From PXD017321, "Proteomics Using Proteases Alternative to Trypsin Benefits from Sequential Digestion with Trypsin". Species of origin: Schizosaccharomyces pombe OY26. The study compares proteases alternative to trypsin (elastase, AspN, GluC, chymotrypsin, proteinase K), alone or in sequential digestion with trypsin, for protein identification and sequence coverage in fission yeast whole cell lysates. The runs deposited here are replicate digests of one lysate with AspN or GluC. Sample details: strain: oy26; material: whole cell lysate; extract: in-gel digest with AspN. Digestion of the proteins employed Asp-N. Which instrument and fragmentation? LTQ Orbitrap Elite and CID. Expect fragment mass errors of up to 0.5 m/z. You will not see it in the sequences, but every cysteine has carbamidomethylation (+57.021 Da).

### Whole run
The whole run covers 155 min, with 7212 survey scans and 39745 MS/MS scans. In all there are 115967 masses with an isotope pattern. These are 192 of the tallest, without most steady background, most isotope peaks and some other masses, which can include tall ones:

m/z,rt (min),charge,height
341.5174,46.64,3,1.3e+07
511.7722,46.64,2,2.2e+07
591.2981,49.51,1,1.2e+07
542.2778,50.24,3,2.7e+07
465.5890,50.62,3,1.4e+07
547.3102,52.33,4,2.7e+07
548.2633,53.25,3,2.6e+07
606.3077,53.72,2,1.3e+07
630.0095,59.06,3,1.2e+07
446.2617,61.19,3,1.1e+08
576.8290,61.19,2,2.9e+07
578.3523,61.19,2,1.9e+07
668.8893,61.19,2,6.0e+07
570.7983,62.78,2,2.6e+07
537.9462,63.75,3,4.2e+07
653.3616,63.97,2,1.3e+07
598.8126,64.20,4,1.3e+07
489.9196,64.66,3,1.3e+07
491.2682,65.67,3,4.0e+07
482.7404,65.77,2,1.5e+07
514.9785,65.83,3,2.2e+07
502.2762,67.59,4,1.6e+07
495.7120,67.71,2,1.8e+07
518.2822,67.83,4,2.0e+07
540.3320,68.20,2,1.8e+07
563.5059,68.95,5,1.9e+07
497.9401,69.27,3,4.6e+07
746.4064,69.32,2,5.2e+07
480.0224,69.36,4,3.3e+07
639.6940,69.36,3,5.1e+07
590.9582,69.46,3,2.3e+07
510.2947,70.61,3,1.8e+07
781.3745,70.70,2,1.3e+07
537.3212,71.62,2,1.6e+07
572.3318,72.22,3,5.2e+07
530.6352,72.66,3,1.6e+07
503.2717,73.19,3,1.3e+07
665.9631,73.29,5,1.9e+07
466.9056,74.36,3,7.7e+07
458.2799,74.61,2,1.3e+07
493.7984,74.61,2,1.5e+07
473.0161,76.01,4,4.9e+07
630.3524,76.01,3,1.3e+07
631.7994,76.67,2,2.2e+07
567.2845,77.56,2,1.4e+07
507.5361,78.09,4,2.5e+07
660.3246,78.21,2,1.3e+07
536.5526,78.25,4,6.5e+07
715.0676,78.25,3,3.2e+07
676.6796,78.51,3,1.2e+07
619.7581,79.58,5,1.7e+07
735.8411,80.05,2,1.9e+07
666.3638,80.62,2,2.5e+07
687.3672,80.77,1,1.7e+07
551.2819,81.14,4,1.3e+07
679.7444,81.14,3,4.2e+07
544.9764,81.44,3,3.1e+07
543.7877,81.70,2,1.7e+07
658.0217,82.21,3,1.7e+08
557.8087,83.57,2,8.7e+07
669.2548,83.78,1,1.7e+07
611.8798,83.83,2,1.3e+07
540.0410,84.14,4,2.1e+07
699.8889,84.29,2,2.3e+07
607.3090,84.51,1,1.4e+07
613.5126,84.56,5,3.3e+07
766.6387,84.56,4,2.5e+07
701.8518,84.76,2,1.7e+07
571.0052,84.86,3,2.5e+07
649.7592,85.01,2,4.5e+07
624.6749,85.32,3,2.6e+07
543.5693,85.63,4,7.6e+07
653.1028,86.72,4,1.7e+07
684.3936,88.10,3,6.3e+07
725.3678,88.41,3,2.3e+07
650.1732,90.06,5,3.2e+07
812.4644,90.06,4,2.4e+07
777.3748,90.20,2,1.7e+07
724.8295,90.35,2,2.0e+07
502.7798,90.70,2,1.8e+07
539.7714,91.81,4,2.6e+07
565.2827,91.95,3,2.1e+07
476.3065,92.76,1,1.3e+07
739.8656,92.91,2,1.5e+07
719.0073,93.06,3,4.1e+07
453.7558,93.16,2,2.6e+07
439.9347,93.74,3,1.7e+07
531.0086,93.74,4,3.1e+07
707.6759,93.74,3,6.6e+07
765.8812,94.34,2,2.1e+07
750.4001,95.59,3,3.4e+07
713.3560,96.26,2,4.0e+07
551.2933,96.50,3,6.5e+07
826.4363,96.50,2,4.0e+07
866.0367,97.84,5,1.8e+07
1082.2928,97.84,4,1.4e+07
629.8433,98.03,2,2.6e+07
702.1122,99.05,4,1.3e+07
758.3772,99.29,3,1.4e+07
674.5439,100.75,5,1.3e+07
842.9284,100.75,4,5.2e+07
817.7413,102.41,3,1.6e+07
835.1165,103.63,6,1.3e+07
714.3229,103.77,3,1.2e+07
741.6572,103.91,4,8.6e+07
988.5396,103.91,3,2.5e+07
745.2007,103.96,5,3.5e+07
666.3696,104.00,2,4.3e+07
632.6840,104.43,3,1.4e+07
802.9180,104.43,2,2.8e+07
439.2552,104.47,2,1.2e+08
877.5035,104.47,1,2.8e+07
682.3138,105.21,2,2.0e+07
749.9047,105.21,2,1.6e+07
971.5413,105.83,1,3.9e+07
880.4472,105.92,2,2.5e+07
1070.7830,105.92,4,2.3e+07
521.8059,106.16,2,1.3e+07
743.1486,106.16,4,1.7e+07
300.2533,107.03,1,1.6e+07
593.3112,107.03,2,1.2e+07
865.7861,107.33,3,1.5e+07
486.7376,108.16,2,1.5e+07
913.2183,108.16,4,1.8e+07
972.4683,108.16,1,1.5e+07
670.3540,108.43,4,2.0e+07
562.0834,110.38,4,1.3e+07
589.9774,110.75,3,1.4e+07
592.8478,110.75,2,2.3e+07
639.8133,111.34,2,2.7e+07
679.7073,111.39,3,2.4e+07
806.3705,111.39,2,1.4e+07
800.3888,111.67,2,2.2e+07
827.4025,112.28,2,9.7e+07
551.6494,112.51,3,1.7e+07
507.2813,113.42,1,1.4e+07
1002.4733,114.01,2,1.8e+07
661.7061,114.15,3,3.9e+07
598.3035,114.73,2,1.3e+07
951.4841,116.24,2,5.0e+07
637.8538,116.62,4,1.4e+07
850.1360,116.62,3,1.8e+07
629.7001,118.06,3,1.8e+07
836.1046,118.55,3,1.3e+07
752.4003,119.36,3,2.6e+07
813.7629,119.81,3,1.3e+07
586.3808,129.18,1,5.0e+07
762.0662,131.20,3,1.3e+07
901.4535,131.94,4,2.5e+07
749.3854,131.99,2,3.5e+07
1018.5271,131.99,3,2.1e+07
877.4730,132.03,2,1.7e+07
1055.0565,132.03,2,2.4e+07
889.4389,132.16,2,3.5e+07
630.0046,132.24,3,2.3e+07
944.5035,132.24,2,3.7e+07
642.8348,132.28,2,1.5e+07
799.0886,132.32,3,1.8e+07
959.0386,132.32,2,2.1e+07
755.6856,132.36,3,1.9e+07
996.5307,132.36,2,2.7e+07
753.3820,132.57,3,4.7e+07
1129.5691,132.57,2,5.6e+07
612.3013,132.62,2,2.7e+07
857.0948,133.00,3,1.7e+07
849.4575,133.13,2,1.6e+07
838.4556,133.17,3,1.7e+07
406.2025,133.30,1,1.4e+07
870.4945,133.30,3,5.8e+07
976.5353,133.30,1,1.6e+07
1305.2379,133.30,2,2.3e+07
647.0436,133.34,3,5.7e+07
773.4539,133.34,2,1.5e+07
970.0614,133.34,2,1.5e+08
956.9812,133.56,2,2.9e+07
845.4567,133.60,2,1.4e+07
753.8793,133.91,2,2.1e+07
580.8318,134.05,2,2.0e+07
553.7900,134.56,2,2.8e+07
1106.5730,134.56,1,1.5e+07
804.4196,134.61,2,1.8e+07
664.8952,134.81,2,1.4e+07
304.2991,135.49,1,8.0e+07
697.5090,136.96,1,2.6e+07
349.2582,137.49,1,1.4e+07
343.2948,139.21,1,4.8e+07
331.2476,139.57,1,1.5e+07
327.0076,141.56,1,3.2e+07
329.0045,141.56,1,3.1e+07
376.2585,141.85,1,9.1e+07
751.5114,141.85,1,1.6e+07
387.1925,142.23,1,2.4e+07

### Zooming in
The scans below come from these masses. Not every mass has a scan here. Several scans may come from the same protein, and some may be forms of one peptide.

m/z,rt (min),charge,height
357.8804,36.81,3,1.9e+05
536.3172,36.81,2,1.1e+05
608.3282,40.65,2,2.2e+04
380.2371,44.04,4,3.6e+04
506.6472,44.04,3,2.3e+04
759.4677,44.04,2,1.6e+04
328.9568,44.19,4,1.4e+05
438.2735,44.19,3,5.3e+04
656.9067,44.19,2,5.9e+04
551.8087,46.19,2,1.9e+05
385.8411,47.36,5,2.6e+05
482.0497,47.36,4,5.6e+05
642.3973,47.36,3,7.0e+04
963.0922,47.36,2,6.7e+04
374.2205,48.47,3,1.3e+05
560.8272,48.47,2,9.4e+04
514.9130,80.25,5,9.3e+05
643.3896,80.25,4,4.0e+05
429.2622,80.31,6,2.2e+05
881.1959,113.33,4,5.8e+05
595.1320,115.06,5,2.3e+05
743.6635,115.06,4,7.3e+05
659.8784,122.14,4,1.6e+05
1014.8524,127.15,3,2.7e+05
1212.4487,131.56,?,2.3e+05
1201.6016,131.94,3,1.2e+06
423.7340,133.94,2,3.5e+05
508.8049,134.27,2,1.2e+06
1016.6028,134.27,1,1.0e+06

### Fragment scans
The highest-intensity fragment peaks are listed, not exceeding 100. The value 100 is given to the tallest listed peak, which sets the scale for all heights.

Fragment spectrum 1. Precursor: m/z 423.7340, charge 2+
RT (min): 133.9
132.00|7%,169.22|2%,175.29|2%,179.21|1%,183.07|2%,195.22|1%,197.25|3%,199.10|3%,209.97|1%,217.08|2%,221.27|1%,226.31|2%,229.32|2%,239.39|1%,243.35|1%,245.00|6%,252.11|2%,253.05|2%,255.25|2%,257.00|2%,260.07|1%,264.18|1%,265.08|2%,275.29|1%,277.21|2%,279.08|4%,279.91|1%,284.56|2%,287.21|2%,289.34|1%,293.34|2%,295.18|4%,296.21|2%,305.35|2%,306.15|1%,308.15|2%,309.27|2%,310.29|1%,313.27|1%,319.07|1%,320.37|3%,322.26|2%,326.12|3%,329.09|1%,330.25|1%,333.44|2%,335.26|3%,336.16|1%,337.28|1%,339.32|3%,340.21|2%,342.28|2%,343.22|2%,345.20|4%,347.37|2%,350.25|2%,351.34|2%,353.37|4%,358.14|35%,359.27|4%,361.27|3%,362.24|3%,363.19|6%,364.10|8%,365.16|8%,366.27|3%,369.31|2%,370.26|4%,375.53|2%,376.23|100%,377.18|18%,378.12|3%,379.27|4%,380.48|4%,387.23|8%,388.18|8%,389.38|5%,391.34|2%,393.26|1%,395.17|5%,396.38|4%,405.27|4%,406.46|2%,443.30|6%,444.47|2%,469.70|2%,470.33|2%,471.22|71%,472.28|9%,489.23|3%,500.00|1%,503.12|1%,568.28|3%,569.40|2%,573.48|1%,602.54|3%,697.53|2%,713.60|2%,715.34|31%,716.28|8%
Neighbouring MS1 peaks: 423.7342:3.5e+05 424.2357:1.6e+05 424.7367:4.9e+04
Annotation:
132.00 y1
279.08 y2
376.23 y3
489.23 y4
245.00 b2
358.14 b3
471.22 b4
568.28 b5
715.34 b6
217.08 a2
359.27 b3 M+1
377.18 y3 M+1
472.28 b4 M+1
716.28 b6 M+1
Best candidate: DELIPFL [high, 98%]
Source protein: Protein phosphatase PP2A regulatory subunit A (paa1, Q9UT08)

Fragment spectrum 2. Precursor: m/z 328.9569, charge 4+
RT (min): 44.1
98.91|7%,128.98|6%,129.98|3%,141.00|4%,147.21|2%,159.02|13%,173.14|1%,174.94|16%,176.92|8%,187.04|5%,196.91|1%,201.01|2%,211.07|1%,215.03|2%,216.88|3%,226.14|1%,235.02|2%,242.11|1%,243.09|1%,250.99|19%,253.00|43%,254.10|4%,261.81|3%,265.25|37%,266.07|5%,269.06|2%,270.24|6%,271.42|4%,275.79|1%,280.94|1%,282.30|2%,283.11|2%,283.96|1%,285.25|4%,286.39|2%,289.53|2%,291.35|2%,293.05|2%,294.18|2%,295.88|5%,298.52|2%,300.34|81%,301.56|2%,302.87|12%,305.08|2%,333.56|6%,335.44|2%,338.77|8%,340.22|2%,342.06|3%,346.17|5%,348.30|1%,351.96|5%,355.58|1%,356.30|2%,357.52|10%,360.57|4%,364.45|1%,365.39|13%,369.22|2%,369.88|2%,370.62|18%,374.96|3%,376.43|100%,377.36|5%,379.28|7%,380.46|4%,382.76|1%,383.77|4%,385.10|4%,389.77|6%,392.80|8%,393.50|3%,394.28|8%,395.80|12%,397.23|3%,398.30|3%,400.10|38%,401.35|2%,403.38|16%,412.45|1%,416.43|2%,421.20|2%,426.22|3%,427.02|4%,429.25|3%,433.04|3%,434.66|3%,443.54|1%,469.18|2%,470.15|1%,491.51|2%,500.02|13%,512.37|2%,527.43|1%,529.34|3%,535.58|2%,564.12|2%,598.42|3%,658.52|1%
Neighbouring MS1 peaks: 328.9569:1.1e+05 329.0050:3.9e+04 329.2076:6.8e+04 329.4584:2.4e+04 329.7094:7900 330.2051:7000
Annotation:
416.43 y3
529.34 y4
265.25 y4^2
365.39 y6^2
338.77 y8^3
376.43 y9^3
400.10 y10^3
187.04 b2
159.02 a2
300.34 b3 or b8^3
Best candidate: DALRKAELRLK [high, 99%]
Source protein: Ribosome-associated molecular chaperone sks2 (sks2, Q10284)

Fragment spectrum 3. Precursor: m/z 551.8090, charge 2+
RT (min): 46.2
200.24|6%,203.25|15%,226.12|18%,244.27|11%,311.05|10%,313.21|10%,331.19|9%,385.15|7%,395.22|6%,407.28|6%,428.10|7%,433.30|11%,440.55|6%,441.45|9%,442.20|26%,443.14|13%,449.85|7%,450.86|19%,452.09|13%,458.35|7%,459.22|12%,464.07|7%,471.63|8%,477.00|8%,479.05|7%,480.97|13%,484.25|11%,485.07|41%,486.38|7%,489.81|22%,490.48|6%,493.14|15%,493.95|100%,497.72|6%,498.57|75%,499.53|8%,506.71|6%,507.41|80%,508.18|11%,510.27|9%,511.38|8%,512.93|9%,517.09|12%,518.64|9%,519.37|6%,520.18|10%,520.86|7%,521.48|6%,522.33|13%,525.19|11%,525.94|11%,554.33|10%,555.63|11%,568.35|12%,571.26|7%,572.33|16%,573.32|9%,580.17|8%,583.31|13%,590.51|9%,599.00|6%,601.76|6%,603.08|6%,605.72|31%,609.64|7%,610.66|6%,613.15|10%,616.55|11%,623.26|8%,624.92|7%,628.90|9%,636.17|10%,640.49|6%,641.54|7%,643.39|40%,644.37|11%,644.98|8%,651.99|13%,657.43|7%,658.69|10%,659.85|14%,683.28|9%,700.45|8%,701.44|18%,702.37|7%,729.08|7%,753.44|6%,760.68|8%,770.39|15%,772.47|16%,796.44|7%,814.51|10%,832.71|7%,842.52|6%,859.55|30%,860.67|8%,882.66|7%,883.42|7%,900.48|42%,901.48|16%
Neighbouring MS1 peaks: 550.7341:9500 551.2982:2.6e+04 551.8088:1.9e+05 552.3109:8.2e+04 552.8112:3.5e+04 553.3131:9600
Annotation:
203.25 y2
644.37 y6
859.55 y8
244.27 b2
459.22 b4
572.33 b5
701.44 b6
900.48 b8
507.41 b9^2
842.52 y8-NH3
226.12 b2-H2O
442.20 b4-NH3
554.33 b5-H2O
883.42 b8-NH3
313.21 b3-H2O or y3-H2O
331.19 y3 or b3
772.47 y7 or b7
702.37 b6 M+1
860.67 y8 M+1
901.48 b8 M+1
Best candidate: DKSKIEAQLA [high, 99%]
Source protein: Ribosome-associated molecular chaperone sks2 (sks2, Q10284)

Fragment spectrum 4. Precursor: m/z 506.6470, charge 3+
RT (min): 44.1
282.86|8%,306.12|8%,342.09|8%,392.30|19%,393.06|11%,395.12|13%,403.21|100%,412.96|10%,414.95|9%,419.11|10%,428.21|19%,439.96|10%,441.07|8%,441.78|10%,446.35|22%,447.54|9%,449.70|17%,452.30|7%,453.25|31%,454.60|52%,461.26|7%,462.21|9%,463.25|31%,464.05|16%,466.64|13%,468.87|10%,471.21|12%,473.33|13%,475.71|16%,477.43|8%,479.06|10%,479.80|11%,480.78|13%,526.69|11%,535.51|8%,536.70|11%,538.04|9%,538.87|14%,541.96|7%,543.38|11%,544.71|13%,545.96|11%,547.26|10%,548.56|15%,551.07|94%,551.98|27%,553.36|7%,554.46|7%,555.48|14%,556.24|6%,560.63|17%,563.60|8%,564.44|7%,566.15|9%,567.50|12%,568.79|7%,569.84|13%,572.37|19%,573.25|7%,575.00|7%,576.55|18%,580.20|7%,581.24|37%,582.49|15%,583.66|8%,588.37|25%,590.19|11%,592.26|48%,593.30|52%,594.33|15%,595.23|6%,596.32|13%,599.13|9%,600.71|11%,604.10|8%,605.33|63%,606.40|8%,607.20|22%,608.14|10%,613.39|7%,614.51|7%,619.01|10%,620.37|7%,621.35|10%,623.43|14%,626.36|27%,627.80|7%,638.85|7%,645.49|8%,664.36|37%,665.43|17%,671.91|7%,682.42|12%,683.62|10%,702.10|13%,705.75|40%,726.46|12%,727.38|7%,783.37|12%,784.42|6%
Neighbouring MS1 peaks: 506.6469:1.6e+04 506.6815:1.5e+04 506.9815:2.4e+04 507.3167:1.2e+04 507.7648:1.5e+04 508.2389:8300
Annotation:
446.35 y4
593.30 y5
664.36 y6
638.85 y11^2
726.46 b6
463.25 b8^2
572.37 b10^2
447.54 y4 M+1
594.33 y5 M+1
665.43 y6 M+1
727.38 b6 M+1
Best candidate: LKRTVQKAFASLR [high, 99%]
Source protein: Ribosome-associated molecular chaperone sks2 (sks2, Q10284)

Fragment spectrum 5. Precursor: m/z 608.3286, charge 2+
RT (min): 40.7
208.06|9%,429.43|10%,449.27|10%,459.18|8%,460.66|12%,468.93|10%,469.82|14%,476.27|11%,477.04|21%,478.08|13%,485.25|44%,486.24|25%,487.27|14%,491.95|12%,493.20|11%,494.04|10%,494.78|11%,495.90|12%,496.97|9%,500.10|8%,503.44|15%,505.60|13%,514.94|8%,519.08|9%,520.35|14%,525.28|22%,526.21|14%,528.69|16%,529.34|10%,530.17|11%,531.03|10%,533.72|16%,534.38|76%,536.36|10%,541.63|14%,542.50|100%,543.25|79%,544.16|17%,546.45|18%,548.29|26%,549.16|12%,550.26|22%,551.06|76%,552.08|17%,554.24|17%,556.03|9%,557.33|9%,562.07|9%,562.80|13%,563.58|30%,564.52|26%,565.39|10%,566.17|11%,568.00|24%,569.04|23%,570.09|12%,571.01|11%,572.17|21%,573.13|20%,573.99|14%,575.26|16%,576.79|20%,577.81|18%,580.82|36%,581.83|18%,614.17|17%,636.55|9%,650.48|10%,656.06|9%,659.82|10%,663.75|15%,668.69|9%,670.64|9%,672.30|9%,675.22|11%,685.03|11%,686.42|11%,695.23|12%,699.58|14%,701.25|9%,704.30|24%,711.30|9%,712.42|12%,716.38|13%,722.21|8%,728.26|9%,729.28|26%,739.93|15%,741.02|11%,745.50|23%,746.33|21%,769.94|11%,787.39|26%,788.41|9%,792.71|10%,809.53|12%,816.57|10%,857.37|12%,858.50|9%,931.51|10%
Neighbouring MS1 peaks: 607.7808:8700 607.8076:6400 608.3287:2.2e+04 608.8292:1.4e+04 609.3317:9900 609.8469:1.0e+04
Annotation:
650.48 y5
787.39 y6
551.06 y9^2
566.17 b5
729.28 b6
857.37 b7
548.29 b5-H2O
711.30 b6-H2O
549.16 b5-H2O M+1
788.41 y6 M+1
858.50 b7 M+1
Best candidate: DGQKHYKNLL [high, 98%]
Source protein: Galactose-1-phosphate uridylyltransferase (gal7, Q9HDU5)

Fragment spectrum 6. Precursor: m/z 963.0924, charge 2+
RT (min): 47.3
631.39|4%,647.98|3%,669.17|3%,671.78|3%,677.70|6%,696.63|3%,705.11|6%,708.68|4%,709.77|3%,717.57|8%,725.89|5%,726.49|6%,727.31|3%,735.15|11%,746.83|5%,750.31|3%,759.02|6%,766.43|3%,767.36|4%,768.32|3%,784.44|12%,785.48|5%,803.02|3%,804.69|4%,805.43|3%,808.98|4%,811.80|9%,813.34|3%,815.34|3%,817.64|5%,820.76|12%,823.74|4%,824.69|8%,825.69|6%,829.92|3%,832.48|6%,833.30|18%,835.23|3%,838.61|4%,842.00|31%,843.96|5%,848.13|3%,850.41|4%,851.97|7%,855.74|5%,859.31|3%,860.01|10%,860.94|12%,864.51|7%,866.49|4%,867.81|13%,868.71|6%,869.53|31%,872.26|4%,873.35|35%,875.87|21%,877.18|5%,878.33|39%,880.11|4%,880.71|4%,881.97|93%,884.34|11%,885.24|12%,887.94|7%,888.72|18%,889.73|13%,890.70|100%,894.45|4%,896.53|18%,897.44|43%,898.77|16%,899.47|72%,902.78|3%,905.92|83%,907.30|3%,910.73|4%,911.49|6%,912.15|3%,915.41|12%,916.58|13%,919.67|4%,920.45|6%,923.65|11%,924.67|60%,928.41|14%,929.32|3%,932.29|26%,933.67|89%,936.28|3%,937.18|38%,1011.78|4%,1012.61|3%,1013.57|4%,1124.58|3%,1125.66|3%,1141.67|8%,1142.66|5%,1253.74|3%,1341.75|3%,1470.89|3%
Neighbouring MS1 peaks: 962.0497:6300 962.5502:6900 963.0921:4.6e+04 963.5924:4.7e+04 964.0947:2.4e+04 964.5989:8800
Annotation:
631.39 y5
1141.67 y9
1341.75 y11
905.92 y15^2
784.44 b7
897.44 b8
1253.74 y10-NH3
896.53 y15-H2O^2
766.43 b7-H2O
767.36 b7-NH3
785.48 b7 M+1
1142.66 y9 M+1
Best candidate: DALRKAELRLKRTVQK [high, 99%]
Source protein: Ribosome-associated molecular chaperone sks2 (sks2, Q10284)

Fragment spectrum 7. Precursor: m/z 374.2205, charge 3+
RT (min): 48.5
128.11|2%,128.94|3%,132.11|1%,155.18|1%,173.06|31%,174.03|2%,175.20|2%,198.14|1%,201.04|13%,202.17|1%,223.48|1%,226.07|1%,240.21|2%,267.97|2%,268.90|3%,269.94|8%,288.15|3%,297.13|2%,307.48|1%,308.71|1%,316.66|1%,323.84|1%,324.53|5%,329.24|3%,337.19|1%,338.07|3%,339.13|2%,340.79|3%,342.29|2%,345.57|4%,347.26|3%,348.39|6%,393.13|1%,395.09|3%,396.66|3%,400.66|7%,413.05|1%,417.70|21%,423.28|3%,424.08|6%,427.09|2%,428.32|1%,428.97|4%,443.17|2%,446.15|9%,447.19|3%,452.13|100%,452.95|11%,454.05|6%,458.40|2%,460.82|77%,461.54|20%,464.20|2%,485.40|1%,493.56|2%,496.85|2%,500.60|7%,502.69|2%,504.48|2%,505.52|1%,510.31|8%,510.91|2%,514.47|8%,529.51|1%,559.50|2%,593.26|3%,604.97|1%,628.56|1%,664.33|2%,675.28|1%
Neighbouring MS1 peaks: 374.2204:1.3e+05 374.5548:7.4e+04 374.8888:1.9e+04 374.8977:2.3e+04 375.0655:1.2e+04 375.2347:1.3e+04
Compared with scan 4, the neutral mass is about 397.28 Da lighter. Shared peaks include scan 4's y4, y5 and y6.
Annotation:
288.15 y2
446.15 y4
593.26 y5
664.33 y6
396.66 y7^2
460.82 y8^2
201.04 b2
417.70 b8^2
173.06 a2
447.19 y4 M+1
Best candidate: TVQKAFASLR [high, 99%]
Source protein: Ribosome-associated molecular chaperone sks2 (sks2, Q10284)

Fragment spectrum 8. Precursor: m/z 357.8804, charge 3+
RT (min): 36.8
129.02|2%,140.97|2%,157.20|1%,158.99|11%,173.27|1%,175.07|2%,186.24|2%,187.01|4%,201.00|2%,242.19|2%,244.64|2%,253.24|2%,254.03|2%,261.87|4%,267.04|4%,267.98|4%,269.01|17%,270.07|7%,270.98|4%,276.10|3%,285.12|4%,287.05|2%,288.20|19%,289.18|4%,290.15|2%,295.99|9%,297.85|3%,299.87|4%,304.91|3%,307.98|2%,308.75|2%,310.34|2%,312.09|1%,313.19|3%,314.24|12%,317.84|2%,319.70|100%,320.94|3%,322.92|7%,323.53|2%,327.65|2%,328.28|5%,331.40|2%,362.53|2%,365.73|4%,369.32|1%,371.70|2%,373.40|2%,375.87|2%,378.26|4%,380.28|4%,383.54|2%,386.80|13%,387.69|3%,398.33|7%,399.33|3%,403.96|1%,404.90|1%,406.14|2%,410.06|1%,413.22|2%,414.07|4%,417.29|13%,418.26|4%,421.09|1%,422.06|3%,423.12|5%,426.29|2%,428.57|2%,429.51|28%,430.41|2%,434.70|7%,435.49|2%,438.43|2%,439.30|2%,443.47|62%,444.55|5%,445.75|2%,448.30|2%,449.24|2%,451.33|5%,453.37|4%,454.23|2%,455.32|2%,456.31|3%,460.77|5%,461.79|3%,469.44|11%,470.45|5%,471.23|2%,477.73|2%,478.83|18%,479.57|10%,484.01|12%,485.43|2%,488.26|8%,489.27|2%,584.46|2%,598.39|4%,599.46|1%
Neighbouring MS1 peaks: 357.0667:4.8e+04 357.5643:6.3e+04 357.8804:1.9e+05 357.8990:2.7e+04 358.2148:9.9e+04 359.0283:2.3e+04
Against scan 2, this peptide measures about 241.18 Da lighter. Recurring here: scan 2's b2. Moved by the same mass, divided by the ion's charge: scan 2's y4 to 288.20 (y2 here), y9^3 to 295.99 (y7^3 here).
Annotation:
288.20 y2
417.29 y3
488.26 y4
386.80 y6^2
443.47 y7^2
295.99 y7^3
478.83 y8^2
187.01 b2
456.31 b4
584.46 b5
158.99 a2
418.26 y3 M+1
489.27 y4 M+1
Best candidate: DALRKAELR [high, 99%]
Source protein: Ribosome-associated molecular chaperone sks2 (sks2, Q10284)

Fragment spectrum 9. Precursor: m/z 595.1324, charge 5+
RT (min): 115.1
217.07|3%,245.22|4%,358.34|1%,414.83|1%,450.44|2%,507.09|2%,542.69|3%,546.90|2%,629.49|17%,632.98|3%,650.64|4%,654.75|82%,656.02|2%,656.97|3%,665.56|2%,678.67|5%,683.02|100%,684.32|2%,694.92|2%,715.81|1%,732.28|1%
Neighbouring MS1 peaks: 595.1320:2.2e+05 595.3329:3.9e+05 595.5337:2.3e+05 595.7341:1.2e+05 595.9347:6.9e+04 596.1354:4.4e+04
Annotation:
507.09 y9^2
542.69 y10^2
632.98 y17^3
245.22 b2
Best candidate: DEITYRLNALERLSTIALALGPERTR [fairly high, 90%]
Source protein: Protein phosphatase PP2A regulatory subunit A (paa1, Q9UT08)

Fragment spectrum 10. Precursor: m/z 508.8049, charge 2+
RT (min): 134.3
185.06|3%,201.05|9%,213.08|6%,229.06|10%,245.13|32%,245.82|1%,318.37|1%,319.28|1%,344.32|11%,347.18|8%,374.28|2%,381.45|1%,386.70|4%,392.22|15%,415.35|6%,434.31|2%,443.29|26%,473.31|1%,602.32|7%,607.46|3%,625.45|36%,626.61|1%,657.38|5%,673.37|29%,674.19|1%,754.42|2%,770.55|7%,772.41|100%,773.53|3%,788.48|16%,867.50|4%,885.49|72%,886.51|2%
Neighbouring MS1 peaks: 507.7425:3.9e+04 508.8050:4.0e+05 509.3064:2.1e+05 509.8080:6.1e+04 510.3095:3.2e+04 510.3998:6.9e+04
Annotation:
245.13 y2
344.32 y3
415.35 y4
625.45 y6
788.48 y7
229.06 b2
392.22 b3
602.32 b5
673.37 b6
772.41 b7
885.49 b8
607.46 y6-H2O
770.55 y7-H2O
754.42 b7-H2O
867.50 b8-H2O
201.05 a2
626.61 y6 M+1
674.19 b6 M+1
773.53 b7 M+1
886.51 b8 M+1
Best candidate: DLYPIAVLI [high, 99%]
Source protein: Protein phosphatase PP2A regulatory subunit A (paa1, Q9UT08)

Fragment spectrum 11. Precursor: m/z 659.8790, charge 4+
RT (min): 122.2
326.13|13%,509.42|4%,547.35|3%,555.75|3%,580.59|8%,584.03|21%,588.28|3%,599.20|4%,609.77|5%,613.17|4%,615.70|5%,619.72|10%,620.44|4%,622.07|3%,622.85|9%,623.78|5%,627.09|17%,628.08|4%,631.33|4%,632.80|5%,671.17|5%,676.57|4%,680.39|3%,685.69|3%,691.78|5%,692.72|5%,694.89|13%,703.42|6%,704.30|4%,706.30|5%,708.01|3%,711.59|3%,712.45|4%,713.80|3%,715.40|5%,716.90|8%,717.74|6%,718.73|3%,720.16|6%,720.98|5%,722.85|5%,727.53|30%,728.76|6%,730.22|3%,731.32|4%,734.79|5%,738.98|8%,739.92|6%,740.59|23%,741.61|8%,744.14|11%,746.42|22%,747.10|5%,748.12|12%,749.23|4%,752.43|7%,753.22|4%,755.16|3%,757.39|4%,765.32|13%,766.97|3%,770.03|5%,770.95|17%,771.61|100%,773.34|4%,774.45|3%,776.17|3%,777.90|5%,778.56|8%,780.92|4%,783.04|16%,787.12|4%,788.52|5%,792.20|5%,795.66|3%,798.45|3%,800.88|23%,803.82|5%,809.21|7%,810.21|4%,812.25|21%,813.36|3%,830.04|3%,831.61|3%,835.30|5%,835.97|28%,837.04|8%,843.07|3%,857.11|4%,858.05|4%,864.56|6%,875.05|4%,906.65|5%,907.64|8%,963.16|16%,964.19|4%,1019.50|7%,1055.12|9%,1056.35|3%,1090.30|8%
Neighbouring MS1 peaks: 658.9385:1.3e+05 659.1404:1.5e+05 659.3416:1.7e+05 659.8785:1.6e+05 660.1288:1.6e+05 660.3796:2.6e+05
Annotation:
712.45 y8
771.61 y22^3
326.13 b3
584.03 b10^2
619.72 b11^2
963.16 b17^2
Best candidate: DPIPNIRFNVAKAFEVLKPVLAAGG [high, 99%]
Source protein: Protein phosphatase PP2A regulatory subunit A (paa1, Q9UT08)

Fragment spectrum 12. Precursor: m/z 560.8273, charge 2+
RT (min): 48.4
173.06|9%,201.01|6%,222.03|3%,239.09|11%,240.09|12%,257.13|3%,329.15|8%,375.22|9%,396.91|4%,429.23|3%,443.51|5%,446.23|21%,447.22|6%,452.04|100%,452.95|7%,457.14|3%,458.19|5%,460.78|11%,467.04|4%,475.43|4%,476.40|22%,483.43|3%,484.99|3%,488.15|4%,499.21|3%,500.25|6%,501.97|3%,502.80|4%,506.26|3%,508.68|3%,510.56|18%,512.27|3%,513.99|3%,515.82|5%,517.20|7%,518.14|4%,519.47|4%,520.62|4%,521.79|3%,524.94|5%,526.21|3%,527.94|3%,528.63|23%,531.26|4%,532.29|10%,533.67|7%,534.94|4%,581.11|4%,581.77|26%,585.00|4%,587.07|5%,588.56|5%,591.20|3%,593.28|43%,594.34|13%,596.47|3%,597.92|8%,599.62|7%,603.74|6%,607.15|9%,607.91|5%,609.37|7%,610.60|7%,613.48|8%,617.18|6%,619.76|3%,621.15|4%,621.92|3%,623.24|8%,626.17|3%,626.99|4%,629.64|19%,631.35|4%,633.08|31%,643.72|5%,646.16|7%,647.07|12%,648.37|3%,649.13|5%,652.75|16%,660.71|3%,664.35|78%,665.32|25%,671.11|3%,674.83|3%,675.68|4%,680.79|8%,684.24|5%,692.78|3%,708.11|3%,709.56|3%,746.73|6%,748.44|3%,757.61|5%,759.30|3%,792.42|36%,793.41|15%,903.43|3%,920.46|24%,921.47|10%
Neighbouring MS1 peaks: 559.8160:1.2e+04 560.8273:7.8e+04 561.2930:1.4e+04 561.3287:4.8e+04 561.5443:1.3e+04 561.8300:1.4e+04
Same neutral mass as scan 7, in a different charge state and at about the same time. Recurring here: that scan's b2, y4, y5, y6 and y8^2.
Annotation:
375.22 y3
446.23 y4
593.28 y5
664.35 y6
792.42 y7
920.46 y8
460.78 y8^2
510.56 y9^2
201.01 b2
329.15 b3
457.14 b4
903.43 y8-NH3
173.06 a2
447.22 y4 M+1
594.34 y5 M+1
665.32 y6 M+1
793.41 y7 M+1
921.47 y8 M+1
Best candidate: TVQKAFASLR [high, 99%]
Source protein: Ribosome-associated molecular chaperone sks2 (sks2, Q10284)

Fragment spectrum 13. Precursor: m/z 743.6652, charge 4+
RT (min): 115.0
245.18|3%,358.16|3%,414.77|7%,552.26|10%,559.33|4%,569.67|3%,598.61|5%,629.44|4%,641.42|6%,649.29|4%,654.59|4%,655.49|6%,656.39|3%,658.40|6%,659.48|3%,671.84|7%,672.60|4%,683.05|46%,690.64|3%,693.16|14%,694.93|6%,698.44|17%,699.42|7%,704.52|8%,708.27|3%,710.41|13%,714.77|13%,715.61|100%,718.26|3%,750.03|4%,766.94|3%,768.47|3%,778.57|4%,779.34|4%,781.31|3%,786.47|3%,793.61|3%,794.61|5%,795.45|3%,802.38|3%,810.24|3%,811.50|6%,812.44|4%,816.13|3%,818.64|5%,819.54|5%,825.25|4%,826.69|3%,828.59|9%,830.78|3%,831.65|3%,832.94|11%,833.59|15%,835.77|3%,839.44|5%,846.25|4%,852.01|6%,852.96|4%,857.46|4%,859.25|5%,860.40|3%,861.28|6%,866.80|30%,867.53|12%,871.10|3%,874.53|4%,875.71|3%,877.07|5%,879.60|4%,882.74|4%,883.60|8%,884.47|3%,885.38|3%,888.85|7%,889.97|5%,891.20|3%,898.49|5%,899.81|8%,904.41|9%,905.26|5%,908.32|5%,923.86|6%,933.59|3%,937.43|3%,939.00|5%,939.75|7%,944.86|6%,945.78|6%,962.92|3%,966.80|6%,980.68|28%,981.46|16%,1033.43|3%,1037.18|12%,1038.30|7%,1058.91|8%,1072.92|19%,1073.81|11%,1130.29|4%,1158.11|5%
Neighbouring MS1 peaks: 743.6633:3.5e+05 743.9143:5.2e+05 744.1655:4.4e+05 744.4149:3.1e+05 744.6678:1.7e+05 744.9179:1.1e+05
Annotation:
715.61 y6
828.59 y7
899.81 y8
693.16 y13^2
552.26 y15^3
245.18 b2
778.57 b6
980.68 b17^2
1037.18 b18^2
1072.92 b19^2
698.44 y6-NH3
699.42 y6-NH3 M+1
Best candidate: DEITYRLNALERLSTIALALGPERTR [high, 99%]
Source protein: Protein phosphatase PP2A regulatory subunit A (paa1, Q9UT08)

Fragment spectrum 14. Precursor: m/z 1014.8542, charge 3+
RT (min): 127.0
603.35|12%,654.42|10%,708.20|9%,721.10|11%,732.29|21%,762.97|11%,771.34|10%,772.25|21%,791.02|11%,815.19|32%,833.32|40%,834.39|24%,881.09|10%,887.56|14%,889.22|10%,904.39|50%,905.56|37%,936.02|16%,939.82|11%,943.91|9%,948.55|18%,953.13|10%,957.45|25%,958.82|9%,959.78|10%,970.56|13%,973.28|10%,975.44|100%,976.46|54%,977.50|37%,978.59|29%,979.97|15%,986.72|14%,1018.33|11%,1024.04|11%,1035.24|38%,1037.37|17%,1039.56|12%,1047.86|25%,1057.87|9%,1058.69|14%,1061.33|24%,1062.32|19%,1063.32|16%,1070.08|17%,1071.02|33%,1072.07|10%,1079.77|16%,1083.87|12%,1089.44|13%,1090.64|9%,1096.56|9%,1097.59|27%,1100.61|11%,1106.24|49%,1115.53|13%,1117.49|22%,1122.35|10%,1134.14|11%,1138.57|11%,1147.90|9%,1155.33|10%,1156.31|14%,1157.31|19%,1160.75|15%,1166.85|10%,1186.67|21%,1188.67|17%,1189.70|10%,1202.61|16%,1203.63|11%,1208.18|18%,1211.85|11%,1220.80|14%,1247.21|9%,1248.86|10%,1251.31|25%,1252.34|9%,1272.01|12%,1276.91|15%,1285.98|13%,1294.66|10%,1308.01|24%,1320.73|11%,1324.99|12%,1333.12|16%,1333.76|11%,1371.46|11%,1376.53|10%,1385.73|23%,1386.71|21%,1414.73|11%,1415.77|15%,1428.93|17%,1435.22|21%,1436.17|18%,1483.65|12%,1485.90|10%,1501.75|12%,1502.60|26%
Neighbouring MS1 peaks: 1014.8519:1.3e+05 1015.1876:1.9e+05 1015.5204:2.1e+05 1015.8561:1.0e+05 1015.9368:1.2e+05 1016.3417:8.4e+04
Annotation:
603.35 y5
732.29 y6
833.32 y7
904.39 y8
975.44 y9
1202.61 y11
771.34 y14^2
815.19 y15^2
1333.12 y25^2
1089.44 b10
1414.73 b13
1501.75 b14
1070.08 b20^2
1156.31 b22^2
1220.80 b23^2
834.39 y7 M+1
905.56 y8 M+1
976.46 y9 M+1
1090.64 b10 M+1
1203.63 y11 M+1
Best candidate: DYVGGPEYAHVLLSPLENLAATEETVVR [high, 99%]
Source protein: Protein phosphatase PP2A regulatory subunit A (paa1, Q9UT08)

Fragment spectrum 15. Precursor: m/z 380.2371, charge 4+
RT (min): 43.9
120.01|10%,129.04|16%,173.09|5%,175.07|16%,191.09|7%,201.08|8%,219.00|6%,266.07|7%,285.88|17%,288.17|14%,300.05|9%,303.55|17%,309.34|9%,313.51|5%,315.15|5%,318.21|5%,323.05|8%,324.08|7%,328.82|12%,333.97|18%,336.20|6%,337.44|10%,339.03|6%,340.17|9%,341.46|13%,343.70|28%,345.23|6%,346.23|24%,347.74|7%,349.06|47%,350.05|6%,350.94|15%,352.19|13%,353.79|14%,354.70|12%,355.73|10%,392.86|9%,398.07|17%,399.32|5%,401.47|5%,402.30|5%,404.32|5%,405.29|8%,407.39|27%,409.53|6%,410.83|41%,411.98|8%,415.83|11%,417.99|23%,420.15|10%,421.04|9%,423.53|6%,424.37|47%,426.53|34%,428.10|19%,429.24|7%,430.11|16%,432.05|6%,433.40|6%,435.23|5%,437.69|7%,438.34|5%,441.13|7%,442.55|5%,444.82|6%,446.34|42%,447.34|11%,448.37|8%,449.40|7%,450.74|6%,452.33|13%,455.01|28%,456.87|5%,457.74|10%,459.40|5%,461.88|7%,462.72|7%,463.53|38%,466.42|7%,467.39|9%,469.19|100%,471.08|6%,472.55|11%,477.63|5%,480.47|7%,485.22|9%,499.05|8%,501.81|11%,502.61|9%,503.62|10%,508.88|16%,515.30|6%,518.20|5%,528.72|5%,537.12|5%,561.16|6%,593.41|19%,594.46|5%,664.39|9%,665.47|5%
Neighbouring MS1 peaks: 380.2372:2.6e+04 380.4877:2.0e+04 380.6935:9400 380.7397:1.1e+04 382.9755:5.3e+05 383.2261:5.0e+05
The same neutral mass as scan 4, in a different charge state and at about the same time. Shared peaks include scan 4's b8^2, y4, y5 and y6.
Annotation:
175.07 y1
288.17 y2
446.34 y4
593.41 y5
664.39 y6
426.53 y11^3
469.19 y12^3
463.53 b8^2
428.10 b7^2 or y4-H2O
120.01 F immonium
447.34 y4 M+1
594.46 y5 M+1
665.47 y6 M+1
Best candidate: LKRTVQKAFASLR [high, 99%]
Source protein: Ribosome-associated molecular chaperone sks2 (sks2, Q10284)

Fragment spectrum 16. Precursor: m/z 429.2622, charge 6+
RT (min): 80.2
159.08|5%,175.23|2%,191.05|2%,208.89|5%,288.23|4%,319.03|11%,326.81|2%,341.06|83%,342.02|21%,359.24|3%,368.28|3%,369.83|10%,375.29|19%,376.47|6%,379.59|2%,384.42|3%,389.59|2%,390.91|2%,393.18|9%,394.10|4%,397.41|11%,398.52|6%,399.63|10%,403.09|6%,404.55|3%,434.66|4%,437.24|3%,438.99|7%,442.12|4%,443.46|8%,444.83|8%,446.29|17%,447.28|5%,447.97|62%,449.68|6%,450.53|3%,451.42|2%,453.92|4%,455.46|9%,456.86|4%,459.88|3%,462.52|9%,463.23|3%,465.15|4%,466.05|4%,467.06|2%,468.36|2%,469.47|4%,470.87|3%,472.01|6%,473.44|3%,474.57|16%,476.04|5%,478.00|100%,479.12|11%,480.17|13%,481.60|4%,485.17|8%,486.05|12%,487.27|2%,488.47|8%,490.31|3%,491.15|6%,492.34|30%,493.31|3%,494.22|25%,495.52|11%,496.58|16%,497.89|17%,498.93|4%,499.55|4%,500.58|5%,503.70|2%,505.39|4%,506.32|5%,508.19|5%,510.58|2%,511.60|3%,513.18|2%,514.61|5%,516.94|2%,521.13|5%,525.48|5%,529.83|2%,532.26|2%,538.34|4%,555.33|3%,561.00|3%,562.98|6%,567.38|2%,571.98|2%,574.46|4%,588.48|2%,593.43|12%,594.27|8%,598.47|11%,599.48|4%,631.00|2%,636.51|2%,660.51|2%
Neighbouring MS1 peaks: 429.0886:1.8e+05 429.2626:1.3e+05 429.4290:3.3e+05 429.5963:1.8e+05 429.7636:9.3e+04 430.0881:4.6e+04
Relative to scan 15, the neutral mass is about 1052.61 Da heavier. Recurring here: scan 15's y1, y2, y4 and y5.
Annotation:
175.23 y1
288.23 y2
375.29 y3
446.29 y4
593.43 y5
376.47 y3 M+1
447.28 y4 M+1
Best candidate: DALRKAELRLKRTVQKAFASLR [fairly high, 90%]
Source protein: Ribosome-associated molecular chaperone sks2 (sks2, Q10284)

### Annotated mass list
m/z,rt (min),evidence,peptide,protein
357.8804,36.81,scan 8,DALRKAELR,sks2
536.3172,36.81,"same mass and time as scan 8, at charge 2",DALRKAELR,sks2
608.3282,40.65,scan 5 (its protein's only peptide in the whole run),DGQKHYKNLL,gal7 (rests on one peptide)
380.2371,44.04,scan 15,LKRTVQKAFASLR,sks2
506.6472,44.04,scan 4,LKRTVQKAFASLR,sks2
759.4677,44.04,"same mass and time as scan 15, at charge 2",LKRTVQKAFASLR,sks2
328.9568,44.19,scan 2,DALRKAELRLK,sks2
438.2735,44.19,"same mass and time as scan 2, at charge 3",DALRKAELRLK,sks2
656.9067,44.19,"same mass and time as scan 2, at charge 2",DALRKAELRLK,sks2
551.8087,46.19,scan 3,DKSKIEAQLA,sks2
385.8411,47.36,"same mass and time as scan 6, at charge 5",DALRKAELRLKRTVQK,sks2
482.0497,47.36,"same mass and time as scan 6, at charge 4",DALRKAELRLKRTVQK,sks2
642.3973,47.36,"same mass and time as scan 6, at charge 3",DALRKAELRLKRTVQK,sks2
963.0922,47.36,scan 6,DALRKAELRLKRTVQK,sks2
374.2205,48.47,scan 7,TVQKAFASLR,sks2
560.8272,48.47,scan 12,TVQKAFASLR,sks2
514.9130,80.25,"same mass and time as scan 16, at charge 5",DALRKAELRLKRTVQKAFASLR,sks2
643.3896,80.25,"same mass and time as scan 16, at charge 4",DALRKAELRLKRTVQKAFASLR,sks2
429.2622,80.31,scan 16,DALRKAELRLKRTVQKAFASLR,sks2
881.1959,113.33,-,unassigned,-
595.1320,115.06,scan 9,DEITYRLNALERLSTIALALGPERTR,paa1
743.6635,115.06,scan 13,DEITYRLNALERLSTIALALGPERTR,paa1
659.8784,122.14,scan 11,DPIPNIRFNVAKAFEVLKPVLAAGG,paa1
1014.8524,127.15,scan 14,DYVGGPEYAHVLLSPLENLAATEETVVR,paa1
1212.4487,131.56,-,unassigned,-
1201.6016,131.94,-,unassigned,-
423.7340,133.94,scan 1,DELIPFL,paa1
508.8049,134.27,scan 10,DLYPIAVLI,paa1
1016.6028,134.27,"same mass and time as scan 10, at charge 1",DLYPIAVLI,paa1

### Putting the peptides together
- Scans 1, 9, 10, 11, 13 and 14: 5 peptides of Protein phosphatase PP2A regulatory subunit A (paa1, Q9UT08). These scans cover residues 9-17, 23-55, 78-105 and 529-553 of its 590 residues.
- Scans 2, 3, 4, 6, 7, 8, 12, 15 and 16: 7 peptides of Ribosome-associated molecular chaperone sks2 (sks2, Q10284). These scans cover residues 569-578 and 592-613 of its 613 residues.